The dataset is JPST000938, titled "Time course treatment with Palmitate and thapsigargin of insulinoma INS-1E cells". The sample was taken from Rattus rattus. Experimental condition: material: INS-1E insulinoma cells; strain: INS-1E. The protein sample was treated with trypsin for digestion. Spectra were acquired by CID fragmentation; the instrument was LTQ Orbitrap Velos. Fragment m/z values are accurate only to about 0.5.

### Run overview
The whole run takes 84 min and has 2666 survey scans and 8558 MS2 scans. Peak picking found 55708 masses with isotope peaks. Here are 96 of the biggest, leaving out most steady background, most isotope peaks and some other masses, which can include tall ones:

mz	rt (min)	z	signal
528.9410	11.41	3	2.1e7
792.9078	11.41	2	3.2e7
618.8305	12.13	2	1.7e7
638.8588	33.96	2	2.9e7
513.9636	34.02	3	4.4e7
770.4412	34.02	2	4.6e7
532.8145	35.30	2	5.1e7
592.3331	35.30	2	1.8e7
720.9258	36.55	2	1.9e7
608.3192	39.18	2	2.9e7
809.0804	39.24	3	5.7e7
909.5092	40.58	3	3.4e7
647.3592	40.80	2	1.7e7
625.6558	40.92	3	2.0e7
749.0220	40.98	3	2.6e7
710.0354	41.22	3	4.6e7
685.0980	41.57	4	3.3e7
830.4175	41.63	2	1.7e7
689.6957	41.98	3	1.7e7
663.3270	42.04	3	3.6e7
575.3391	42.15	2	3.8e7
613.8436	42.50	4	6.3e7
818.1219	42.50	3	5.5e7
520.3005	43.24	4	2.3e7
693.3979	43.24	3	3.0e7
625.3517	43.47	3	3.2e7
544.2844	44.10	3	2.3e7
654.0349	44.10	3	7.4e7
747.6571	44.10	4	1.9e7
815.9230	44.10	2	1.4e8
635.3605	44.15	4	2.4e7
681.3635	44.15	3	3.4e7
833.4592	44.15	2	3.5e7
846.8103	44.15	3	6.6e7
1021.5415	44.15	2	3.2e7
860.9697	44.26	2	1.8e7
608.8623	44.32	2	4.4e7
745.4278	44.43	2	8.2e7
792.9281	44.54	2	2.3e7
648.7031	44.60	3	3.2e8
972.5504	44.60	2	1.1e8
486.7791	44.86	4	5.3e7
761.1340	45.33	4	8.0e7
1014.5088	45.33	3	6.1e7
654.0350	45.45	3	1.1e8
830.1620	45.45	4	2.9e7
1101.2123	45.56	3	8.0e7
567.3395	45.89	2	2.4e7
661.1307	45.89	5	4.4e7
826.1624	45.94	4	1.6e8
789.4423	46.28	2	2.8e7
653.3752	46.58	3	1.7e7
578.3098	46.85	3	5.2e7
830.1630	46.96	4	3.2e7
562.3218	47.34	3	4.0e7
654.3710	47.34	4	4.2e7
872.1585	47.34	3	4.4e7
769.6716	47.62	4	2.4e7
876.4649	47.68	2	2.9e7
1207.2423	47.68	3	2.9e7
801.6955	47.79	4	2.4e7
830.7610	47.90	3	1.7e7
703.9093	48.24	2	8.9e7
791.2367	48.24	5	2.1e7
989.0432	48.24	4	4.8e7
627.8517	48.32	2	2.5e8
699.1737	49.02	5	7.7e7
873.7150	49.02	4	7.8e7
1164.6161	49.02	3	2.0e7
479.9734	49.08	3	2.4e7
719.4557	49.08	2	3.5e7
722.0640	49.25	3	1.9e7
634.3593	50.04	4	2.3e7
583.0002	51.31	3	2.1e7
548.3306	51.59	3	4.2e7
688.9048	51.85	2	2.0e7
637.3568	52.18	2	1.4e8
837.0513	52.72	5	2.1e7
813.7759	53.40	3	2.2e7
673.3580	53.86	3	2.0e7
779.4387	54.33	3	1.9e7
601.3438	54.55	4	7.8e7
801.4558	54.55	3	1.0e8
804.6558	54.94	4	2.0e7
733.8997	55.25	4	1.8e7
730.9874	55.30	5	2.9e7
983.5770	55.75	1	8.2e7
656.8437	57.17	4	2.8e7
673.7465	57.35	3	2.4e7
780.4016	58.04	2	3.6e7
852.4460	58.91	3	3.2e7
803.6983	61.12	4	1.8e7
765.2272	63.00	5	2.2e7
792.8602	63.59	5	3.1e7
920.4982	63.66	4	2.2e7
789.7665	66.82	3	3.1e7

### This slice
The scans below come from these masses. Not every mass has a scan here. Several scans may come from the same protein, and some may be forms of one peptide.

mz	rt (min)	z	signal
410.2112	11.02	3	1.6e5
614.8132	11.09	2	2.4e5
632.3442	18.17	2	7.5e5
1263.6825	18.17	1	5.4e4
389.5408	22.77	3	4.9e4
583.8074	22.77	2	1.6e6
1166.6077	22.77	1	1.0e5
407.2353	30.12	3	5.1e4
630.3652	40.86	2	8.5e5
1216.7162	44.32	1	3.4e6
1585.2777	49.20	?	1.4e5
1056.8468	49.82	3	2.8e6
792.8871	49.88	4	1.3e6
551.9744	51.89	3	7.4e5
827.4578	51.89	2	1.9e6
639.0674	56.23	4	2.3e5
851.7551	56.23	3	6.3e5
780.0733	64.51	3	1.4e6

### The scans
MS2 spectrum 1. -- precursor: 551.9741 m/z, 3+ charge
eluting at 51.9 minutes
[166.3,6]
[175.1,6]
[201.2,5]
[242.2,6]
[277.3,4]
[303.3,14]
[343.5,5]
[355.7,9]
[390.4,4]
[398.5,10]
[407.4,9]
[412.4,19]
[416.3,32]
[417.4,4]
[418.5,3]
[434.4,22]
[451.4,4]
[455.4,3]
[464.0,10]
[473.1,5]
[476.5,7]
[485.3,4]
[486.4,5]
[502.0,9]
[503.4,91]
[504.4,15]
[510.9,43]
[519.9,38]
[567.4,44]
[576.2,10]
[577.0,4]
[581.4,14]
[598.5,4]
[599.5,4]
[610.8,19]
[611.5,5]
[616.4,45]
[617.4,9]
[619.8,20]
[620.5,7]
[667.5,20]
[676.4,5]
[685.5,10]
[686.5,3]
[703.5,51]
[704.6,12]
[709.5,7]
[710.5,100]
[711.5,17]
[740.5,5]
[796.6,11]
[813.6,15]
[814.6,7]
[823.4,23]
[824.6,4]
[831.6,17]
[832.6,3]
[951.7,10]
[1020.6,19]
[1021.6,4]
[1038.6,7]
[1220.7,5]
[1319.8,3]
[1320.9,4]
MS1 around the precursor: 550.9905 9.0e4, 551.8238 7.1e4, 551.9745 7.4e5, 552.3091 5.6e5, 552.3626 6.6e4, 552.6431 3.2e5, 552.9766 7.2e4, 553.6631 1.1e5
Peptide call: [iTRAQ8plex]-EFELQSLSLQR
Reliability: high, 99%
Identified fragments: 175.1 (y1) | 303.3 (y2) | 343.5 (y6-18(2+)) | 407.4 (y7-18(2+)) | 412.4 (b4(2+)) | 416.3 (y3) | 417.4 (y3 M+1) | 434.4 (b1) | 464.0 (y8-18(2+)) | 473.1 (y8(2+)) | 476.5 (b5(2+)) | 485.3 (y4-18) | 486.4 (y4-17) | 503.4 (y4) | 504.4 (y4 M+1) | 510.9 (b6-18(2+)) | 519.9 (b6(2+)) | 567.4 (b7-18(2+)) | 576.2 (b7(2+)) | 581.4 (b2) | 598.5 (y5-18) | 610.8 (y10(2+) or b8-18(2+)) | 616.4 (y5) | 617.4 (y5 M+1) | 619.8 (b8(2+)) | 667.5 (b9-18(2+)) | 685.5 (y6-18) | 686.5 (y6-18 M+1) | 703.5 (y6) | 704.6 (y6 M+1) | 710.5 (b3) | 711.5 (b3 M+1) | 740.5 (b10(2+)) | 813.6 (y7-18) | 823.4 (b4) | 824.6 (b4 M+1) | 831.6 (y7) | 832.6 (y7 M+1) | 951.7 (b5) | 1020.6 (b6-18) | 1038.6 (b6)

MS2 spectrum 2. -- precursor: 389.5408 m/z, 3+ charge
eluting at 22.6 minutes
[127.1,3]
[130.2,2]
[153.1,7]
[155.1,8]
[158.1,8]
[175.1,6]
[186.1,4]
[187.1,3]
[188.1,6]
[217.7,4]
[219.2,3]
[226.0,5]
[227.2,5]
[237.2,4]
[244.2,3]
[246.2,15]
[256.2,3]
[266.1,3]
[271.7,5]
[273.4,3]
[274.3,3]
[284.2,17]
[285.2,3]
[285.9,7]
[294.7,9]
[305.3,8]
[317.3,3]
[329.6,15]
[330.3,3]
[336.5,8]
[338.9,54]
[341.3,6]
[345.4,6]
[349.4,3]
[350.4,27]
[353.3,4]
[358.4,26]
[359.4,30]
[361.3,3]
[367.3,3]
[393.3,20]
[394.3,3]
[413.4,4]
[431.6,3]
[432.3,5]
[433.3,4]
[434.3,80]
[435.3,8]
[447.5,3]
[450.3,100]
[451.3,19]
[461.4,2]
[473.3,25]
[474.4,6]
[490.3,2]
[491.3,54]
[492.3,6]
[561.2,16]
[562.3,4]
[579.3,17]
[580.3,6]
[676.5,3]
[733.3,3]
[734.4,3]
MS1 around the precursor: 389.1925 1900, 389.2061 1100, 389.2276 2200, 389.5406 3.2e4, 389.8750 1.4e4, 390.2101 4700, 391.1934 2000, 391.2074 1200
Peptide call: [iTRAQ8plex]-EGPEGFAR
Reliability: high, 99%
Identified fragments: 158.1 (y1-17) | 175.1 (y1) | 246.2 (y2) | 294.7 (b3(2+)) | 329.6 (y6-18(2+)) | 338.9 (y6(2+)) | 350.4 (b4-18(2+)) | 358.4 (y7-18(2+)) | 359.4 (b4(2+)) | 367.3 (y7(2+)) | 393.3 (y3) | 394.3 (y3 M+1) | 434.3 (b1) | 435.3 (b1 M+1) | 450.3 (y4) | 451.3 (y4 M+1) | 473.3 (b2-18) | 474.4 (b2-18 M+1) | 491.3 (b2) | 492.3 (b2 M+1) | 579.3 (y5) | 580.3 (y5 M+1) | 676.5 (y6) | 733.3 (y7)

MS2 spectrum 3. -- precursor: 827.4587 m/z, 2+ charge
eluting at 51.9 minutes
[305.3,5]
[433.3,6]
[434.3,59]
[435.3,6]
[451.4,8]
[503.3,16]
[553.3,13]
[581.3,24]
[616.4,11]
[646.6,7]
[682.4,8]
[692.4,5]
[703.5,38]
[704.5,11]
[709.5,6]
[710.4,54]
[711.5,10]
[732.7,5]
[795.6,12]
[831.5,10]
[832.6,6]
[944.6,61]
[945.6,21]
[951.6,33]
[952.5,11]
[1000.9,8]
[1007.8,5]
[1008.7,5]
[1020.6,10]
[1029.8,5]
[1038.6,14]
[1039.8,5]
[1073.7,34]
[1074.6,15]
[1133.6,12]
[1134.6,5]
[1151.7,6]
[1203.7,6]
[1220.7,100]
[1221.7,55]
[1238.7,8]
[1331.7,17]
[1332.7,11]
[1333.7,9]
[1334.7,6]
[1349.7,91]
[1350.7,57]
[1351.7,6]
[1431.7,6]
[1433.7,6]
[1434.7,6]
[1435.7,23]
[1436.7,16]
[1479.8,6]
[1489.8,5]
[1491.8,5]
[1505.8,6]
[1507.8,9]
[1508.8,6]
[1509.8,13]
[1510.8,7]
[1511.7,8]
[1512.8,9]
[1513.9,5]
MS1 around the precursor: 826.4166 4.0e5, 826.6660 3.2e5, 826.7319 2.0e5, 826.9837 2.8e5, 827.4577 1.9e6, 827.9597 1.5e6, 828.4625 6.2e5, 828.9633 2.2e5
The same neutral mass as scan 1, in a different charge state and at about the same time. The peaks in common include that scan's b2, b3, b5, b6, y4, y5, y6 and y7.
Peptide call: [iTRAQ8plex]-EFELQSLSLQR
Reliability: high, 99%
Identified fragments: 434.3 (b1) | 435.3 (b1 M+1) | 503.3 (y4) | 553.3 (a2) | 581.3 (b2) | 616.4 (y5) | 682.4 (a3) | 692.4 (b3-18) | 703.5 (y6) | 704.5 (y6 M+1) | 710.4 (b3) | 711.5 (b3 M+1) | 795.6 (a4) | 831.5 (y7) | 832.6 (y7 M+1) | 944.6 (y8) | 945.6 (y8 M+1) | 951.6 (b5) | 952.5 (b5 M+1) | 1020.6 (b6-18) | 1038.6 (b6) | 1073.7 (y9) | 1074.6 (y9 M+1) | 1133.6 (b7-18) | 1151.7 (b7) | 1203.7 (y10-17) | 1220.7 (y10) | 1221.7 (y10 M+1) | 1238.7 (b8) | 1479.8 (b10)

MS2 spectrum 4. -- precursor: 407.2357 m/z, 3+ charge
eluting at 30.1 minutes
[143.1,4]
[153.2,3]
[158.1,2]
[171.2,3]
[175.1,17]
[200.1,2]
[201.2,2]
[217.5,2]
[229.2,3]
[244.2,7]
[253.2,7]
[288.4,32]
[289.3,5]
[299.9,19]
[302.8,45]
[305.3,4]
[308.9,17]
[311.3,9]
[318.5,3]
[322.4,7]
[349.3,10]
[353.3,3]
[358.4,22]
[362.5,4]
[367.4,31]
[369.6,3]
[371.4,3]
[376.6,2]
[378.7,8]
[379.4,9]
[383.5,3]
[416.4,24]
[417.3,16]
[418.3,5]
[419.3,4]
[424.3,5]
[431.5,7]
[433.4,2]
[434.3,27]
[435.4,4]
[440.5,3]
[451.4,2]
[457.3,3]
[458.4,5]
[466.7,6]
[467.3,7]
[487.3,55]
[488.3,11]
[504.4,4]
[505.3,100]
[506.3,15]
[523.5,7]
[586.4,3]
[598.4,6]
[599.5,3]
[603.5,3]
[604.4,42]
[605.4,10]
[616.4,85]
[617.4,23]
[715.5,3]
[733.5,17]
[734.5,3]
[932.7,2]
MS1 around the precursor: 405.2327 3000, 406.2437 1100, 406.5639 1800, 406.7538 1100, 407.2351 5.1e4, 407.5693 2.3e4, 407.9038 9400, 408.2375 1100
Peptide call: [iTRAQ8plex]-EAVEAQIR
Reliability: high, 99%
Identified fragments: 158.1 (y1-17) | 175.1 (y1) | 244.2 (y4(2+)) | 288.4 (y2) | 299.9 (y5-18(2+)) | 302.8 (b3(2+)) | 308.9 (y5(2+)) | 349.3 (y6-18(2+)) | 358.4 (y6(2+) or b4-18(2+)) | 367.4 (b4(2+)) | 416.4 (y3) | 434.3 (b1) | 435.4 (b1 M+1) | 487.3 (y4) | 488.3 (y4 M+1) | 505.3 (b2) | 506.3 (b2 M+1) | 523.5 (b7(2+)) | 586.4 (b3-18) | 598.4 (y5-18) | 604.4 (b3) | 605.4 (b3 M+1) | 616.4 (y5) | 617.4 (y5 M+1) | 733.5 (b4) | 734.5 (b4 M+1) | 932.7 (b6)

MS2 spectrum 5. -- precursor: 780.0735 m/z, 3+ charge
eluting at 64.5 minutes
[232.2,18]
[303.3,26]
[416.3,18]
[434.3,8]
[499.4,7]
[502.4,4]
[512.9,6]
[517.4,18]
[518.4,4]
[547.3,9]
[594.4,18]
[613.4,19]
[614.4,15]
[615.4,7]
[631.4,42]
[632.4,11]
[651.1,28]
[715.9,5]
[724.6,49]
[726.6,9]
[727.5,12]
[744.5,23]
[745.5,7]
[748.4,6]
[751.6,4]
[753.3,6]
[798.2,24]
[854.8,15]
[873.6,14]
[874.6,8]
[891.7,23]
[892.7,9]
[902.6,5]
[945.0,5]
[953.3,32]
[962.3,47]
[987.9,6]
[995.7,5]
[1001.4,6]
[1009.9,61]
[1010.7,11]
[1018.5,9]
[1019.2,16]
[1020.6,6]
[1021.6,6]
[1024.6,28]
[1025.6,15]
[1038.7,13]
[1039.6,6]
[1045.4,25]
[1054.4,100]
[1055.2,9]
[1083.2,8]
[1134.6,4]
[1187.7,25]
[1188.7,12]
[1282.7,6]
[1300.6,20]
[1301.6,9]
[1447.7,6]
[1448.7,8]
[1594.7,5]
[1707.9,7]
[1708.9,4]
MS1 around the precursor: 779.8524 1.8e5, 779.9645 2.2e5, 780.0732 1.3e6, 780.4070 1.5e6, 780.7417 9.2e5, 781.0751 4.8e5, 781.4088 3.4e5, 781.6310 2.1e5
Peptide call: [iTRAQ8plex]-EISNFEYLM[Oxidation]FLNTIAGR
Reliability: high, 99%
Identified fragments: 232.2 (y2) | 303.3 (y3) | 416.3 (y4) | 434.3 (b1) | 499.4 (y5-18) | 512.9 (b6(2+)) | 517.4 (y5) | 518.4 (y5 M+1) | 547.3 (b2) | 594.4 (b7(2+)) | 613.4 (y6-18) | 631.4 (y6) | 632.4 (y6 M+1) | 651.1 (b8(2+)) | 724.6 (b9(2+)) | 726.6 (y7-18) | 727.5 (y7-17) | 744.5 (y7) | 745.5 (y7 M+1) | 748.4 (b4) | 798.2 (b10(2+)) | 854.8 (b11(2+)) | 873.6 (y8-18) | 891.7 (y8) | 892.7 (y8 M+1) | 902.6 (b12-18(2+)) | 953.3 (y16(2+)) | 962.3 (b13(2+)) | 1009.9 (b14-18(2+)) | 1018.5 (b14(2+)) | 1020.6 (y9-18) | 1021.6 (y9-17) | 1024.6 (b6) | 1025.6 (b6 M+1) | 1038.7 (y9) | 1039.6 (y9 M+1) | 1054.4 (b15(2+)) | 1134.6 (y10-17) | 1187.7 (b7) | 1188.7 (b7 M+1) | 1282.7 (b8-18) | 1300.6 (b8) | 1301.6 (b8 M+1) | 1447.7 (b9) | 1594.7 (b10) | 1707.9 (b11) | 1708.9 (b11 M+1)

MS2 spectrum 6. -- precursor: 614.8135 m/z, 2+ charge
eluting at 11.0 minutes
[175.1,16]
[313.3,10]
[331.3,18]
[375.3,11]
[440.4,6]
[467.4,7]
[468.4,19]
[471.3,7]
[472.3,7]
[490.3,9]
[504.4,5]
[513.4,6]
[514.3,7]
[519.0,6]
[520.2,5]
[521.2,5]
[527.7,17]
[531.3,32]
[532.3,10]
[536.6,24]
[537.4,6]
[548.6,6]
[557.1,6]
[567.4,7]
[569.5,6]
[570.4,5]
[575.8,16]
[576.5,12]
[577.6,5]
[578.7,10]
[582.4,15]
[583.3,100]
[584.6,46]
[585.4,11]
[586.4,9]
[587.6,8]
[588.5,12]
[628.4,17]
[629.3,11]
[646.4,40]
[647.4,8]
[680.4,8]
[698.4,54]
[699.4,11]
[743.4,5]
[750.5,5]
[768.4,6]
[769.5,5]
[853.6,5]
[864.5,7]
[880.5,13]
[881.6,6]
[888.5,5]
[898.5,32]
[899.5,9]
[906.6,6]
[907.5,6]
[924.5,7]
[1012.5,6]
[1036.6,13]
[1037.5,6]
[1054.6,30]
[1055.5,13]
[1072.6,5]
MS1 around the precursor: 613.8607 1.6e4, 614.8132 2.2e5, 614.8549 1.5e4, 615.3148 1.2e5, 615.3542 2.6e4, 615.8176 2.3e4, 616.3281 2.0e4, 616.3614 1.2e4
Peptide call: [iTRAQ8plex]-YDDAERR
Reliability: high, 99%
Identified fragments: 175.1 (y1) | 313.3 (y2-18) | 331.3 (y2) | 440.4 (a1) | 468.4 (b1) | 513.4 (y4-18) | 514.3 (y4-17) | 531.3 (y4) | 532.3 (y4 M+1) | 583.3 (b2) | 628.4 (y5-18) | 646.4 (y5) | 647.4 (y5 M+1) | 680.4 (b3-18) | 698.4 (b3) | 699.4 (b3 M+1) | 743.4 (y6-18) | 769.5 (b4) | 880.5 (b5-18) | 881.6 (b5-18 M+1) | 898.5 (b5) | 899.5 (b5 M+1) | 1036.6 (b6-18) | 1054.6 (b6) | 1055.5 (b6 M+1)

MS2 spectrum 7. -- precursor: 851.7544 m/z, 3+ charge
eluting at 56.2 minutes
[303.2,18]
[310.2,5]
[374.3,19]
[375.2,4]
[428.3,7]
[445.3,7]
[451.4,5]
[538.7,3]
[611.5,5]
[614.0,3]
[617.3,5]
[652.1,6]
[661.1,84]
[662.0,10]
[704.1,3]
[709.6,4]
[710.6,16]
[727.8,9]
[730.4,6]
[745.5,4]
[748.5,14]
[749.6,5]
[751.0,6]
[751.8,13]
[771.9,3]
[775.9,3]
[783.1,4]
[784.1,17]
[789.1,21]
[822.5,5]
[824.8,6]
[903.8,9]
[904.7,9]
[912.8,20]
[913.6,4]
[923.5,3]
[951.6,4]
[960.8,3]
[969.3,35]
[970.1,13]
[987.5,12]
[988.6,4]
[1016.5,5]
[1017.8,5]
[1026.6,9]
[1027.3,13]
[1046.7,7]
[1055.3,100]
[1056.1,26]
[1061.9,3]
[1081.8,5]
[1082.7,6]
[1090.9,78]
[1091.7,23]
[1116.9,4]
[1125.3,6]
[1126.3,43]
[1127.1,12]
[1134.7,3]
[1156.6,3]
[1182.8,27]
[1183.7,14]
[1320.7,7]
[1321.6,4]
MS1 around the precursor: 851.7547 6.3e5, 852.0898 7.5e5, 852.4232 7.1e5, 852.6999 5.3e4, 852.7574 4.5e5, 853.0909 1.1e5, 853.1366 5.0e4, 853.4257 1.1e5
Peptide call: [Acetyl]-DHSLGWQGNPVPEDGTEAGIK[iTRAQ8plex]
Reliability: fairly high, 90%
Identified fragments: 451.4 (y1) | 617.3 (b11(2+)) | 661.1 (y10(2+)) | 710.6 (y11(2+)) | 730.4 (b13(2+)) | 923.5 (b8) | 1134.7 (b10) | 1320.7 (y10) | 1321.6 (y10 M+1)

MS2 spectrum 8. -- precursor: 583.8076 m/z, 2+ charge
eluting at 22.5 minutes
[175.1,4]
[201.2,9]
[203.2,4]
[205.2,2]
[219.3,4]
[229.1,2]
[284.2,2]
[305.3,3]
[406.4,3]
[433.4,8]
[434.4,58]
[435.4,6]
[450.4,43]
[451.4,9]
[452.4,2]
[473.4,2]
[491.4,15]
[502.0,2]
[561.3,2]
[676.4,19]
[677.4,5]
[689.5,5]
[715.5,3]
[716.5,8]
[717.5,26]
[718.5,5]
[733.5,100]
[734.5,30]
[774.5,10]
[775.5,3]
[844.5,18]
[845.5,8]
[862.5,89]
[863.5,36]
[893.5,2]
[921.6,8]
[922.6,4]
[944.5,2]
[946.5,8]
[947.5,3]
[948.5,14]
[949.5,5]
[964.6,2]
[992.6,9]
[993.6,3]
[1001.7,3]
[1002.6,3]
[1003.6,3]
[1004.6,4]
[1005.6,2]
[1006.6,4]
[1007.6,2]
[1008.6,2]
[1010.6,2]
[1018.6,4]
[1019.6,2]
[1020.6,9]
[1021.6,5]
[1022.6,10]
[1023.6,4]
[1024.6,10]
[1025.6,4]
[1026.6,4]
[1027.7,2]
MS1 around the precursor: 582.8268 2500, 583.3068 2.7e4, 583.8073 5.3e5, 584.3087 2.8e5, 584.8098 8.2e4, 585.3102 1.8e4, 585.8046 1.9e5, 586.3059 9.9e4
Same neutral mass as scan 2, at another charge and at about the same time. Recurring here: that scan's b1, b2, y1, y4, y6 and y7.
Peptide call: [iTRAQ8plex]-EGPEGFAR
Reliability: high, 99%
Identified fragments: 175.1 (y1) | 229.1 (y2-17) | 406.4 (a1) | 433.4 (y4-17) | 434.4 (b1) | 435.4 (b1 M+1) | 450.4 (y4) | 451.4 (y4 M+1) | 473.4 (b2-18) | 491.4 (b2) | 561.3 (y5-18) | 676.4 (y6) | 677.4 (y6 M+1) | 689.5 (a4) | 715.5 (y7-18) | 716.5 (y7-17) | 717.5 (b4) | 718.5 (b4 M+1) | 733.5 (y7) | 734.5 (y7 M+1) | 774.5 (b5) | 775.5 (b5 M+1) | 893.5 (a6) | 921.6 (b6) | 922.6 (b6 M+1) | 964.6 (a7) | 992.6 (b7) | 993.6 (b7 M+1)

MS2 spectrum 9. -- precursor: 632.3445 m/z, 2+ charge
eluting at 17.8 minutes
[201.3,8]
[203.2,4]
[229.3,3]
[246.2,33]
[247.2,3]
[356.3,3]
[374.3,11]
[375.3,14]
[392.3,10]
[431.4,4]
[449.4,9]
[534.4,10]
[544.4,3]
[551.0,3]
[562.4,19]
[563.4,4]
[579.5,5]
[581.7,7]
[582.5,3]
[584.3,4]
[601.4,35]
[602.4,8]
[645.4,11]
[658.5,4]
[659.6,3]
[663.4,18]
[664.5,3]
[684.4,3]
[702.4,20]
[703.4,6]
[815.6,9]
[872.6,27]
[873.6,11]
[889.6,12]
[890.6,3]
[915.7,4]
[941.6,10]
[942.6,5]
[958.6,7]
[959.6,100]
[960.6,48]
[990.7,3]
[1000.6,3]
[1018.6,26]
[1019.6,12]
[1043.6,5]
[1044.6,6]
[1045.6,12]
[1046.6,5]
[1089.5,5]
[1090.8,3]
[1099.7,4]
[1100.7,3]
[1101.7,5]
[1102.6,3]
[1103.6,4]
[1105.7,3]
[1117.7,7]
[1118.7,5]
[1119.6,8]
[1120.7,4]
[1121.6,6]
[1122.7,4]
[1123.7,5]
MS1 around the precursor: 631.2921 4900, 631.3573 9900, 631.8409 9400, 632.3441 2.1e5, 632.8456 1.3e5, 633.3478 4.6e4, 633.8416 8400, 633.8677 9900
Peptide call: [iTRAQ8plex]-SGLTPEEAR
Reliability: high, 99%
Identified fragments: 229.3 (y2-17) | 246.2 (y2) | 375.3 (y3) | 392.3 (b1) | 431.4 (b2-18) | 449.4 (b2) | 534.4 (a3) | 544.4 (b3-18) | 562.4 (b3) | 563.4 (b3 M+1) | 584.3 (y5-17) | 601.4 (y5) | 602.4 (y5 M+1) | 645.4 (b4-18) | 663.4 (b4) | 664.5 (b4 M+1) | 684.4 (y6-18) | 702.4 (y6) | 703.4 (y6 M+1) | 815.6 (y7) | 872.6 (y8) | 873.6 (y8 M+1) | 889.6 (b6) | 890.6 (b6 M+1) | 1000.6 (b7-18) | 1018.6 (b7) | 1019.6 (b7 M+1) | 1089.5 (b8)

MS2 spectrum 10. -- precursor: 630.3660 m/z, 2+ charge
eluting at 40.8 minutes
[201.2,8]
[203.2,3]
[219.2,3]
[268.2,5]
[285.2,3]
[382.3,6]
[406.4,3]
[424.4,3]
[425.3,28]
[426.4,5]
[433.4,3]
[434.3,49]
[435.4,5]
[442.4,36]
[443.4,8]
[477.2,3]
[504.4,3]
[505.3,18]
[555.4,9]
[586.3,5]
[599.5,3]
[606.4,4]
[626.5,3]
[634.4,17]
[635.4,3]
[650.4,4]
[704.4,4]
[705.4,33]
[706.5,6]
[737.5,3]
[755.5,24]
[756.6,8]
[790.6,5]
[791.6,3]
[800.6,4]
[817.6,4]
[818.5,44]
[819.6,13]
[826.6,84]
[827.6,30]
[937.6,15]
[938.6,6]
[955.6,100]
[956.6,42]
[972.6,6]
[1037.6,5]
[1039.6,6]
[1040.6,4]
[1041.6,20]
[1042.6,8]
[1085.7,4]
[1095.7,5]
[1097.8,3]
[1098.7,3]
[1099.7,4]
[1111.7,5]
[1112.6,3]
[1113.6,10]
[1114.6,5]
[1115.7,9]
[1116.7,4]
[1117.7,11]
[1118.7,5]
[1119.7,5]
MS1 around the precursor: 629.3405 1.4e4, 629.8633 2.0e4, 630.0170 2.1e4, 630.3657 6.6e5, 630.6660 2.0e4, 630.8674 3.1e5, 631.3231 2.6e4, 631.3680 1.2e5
Peptide call: [iTRAQ8plex]-EAEALPGLR
Reliability: high, 99%
Identified fragments: 406.4 (a1) | 424.4 (y4-18) | 425.3 (y4-17) | 426.4 (y4-17 M+1) | 434.3 (b1) | 435.4 (b1 M+1) | 442.4 (y4) | 443.4 (y4 M+1) | 505.3 (b2) | 555.4 (y5) | 606.4 (a3) | 626.5 (y6) | 634.4 (b3) | 635.4 (b3 M+1) | 705.4 (b4) | 706.5 (b4 M+1) | 737.5 (y7-18) | 755.5 (y7) | 756.6 (y7 M+1) | 790.6 (a5) | 818.5 (b5) | 819.6 (b5 M+1) | 826.6 (y8) | 827.6 (y8 M+1) | 972.6 (b7) | 1085.7 (b8)

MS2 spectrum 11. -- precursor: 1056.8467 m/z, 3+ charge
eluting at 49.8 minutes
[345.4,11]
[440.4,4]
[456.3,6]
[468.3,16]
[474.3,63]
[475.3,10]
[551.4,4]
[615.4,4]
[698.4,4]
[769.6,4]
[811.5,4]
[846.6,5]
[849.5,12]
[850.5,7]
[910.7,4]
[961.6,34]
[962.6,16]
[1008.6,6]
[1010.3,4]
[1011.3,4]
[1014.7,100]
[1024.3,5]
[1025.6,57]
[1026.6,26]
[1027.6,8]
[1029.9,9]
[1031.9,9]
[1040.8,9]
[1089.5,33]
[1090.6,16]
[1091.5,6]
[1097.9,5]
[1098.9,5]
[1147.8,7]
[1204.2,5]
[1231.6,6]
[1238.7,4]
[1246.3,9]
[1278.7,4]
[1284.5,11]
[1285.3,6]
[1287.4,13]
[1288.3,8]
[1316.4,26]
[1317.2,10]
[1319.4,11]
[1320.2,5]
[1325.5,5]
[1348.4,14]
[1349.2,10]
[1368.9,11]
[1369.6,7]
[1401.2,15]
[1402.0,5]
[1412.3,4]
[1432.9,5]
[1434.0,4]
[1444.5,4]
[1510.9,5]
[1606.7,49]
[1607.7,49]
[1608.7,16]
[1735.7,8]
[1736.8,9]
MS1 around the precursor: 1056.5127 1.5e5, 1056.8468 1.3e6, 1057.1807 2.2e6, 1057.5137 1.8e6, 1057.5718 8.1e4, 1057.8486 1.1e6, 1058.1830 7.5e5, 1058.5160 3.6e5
Peptide call: [iTRAQ8plex]-YM[Oxidation]M[Oxidation]IVDPAISSSGPAGSYRPYDEGLR
Reliability: fairly high, 90%
Identified fragments: 345.4 (y3) | 440.4 (a1) | 456.3 (y4-18) | 468.3 (b1) | 474.3 (y4) | 475.3 (y4 M+1) | 615.4 (b2) | 769.6 (y14(2+)) | 849.5 (y7) | 850.5 (y7 M+1) | 1031.9 (y20-18(2+) or y20-17(2+)) | 1040.8 (y20(2+)) | 1089.5 (b6) | 1090.6 (b6 M+1) | 1097.9 (y21(2+)) | 1147.8 (y22(2+)) | 1204.2 (y23(2+)) | 1238.7 (y10-17) | 1348.4 (b22(2+))

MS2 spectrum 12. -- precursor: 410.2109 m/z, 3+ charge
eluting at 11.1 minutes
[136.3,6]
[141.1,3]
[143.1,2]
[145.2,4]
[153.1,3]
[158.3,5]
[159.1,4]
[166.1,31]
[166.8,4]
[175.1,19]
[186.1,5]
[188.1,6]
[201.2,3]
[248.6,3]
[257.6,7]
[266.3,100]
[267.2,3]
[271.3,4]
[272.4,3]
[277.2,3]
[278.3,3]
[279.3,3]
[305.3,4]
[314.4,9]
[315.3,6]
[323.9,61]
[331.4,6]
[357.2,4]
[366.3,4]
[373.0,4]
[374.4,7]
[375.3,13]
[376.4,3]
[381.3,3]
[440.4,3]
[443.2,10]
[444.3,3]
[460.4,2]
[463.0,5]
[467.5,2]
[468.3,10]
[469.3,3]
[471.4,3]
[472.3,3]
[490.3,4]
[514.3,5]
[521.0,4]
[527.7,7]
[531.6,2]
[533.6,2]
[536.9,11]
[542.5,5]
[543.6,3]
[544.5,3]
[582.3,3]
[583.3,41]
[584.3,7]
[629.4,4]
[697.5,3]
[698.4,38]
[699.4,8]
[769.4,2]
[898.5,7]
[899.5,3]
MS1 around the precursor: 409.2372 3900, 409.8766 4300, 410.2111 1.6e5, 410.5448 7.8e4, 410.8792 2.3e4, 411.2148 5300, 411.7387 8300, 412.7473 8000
Same neutral mass as scan 6, in a different charge state and at about the same time. The peaks in common include scan 6's b1, b2, b3, b4, b5, y1 and y2.
Peptide call: [iTRAQ8plex]-YDDAERR
Reliability: high, 99%
Identified fragments: 136.3 (imm Y) | 166.1 (y2(2+)) | 175.1 (y1) | 266.3 (y4(2+)) | 314.4 (y2-17) | 323.9 (y5(2+)) | 331.4 (y2) | 440.4 (a1) | 443.2 (y3-17) | 444.3 (y3-17 M+1) | 460.4 (y3) | 468.3 (b1) | 469.3 (b1 M+1) | 583.3 (b2) | 584.3 (b2 M+1) | 698.4 (b3) | 699.4 (b3 M+1) | 769.4 (b4) | 898.5 (b5) | 899.5 (b5 M+1)

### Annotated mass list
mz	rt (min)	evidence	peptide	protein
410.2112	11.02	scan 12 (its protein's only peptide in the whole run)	[iTRAQ8plex]-YDDAERR	Eef1d (rests on one peptide)
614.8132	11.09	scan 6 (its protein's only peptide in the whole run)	[iTRAQ8plex]-YDDAERR	Eef1d (rests on one peptide)
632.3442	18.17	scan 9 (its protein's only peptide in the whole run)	[iTRAQ8plex]-SGLTPEEAR	Fhod3 (rests on one peptide)
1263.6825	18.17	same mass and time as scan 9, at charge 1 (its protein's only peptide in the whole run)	[iTRAQ8plex]-SGLTPEEAR	Fhod3 (rests on one peptide)
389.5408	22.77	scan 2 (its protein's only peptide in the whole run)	[iTRAQ8plex]-EGPEGFAR	Pc (rests on one peptide)
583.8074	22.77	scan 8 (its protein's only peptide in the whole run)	[iTRAQ8plex]-EGPEGFAR	Pc (rests on one peptide)
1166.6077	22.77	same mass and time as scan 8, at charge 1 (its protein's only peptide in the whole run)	[iTRAQ8plex]-EGPEGFAR	Pc (rests on one peptide)
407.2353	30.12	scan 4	[iTRAQ8plex]-EAVEAQIR	Lrba
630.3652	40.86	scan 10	[iTRAQ8plex]-EAEALPGLR	Mtcl2
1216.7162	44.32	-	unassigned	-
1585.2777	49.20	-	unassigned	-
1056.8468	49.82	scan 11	[iTRAQ8plex]-YM[Oxidation]M[Oxidation]IVDPAISSSGPAGSYRPYDEGLR	Gaa
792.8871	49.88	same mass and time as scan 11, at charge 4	[iTRAQ8plex]-YM[Oxidation]M[Oxidation]IVDPAISSSGPAGSYRPYDEGLR	Gaa
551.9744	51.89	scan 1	[iTRAQ8plex]-EFELQSLSLQR	Mtcl2
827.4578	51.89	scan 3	[iTRAQ8plex]-EFELQSLSLQR	Mtcl2
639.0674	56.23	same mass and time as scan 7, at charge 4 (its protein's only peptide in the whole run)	[Acetyl]-DHSLGWQGNPVPEDGTEAGIK[iTRAQ8plex]	Septin4 (rests on one peptide)
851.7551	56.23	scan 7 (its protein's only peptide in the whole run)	[Acetyl]-DHSLGWQGNPVPEDGTEAGIK[iTRAQ8plex]	Septin4 (rests on one peptide)
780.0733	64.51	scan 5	[iTRAQ8plex]-EISNFEYLM[Oxidation]FLNTIAGR	Lrba

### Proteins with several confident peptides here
- Scans 1, 3 and 10: 2 peptides of Microtubule crosslinking factor 2 (Mtcl2, A0A8I5ZZ05, Rattus norvegicus). These scans cover residues 887-895 and 1112-1122 of its 1897 residues.
- Scans 4 and 5: 2 peptides of Lipopolysaccharide-responsive and beige-like anchor protein (Lrba, A0A0G2JYR4, Rattus norvegicus). These scans cover residues 2234-2250 and 2480-2487 of its 2883 residues.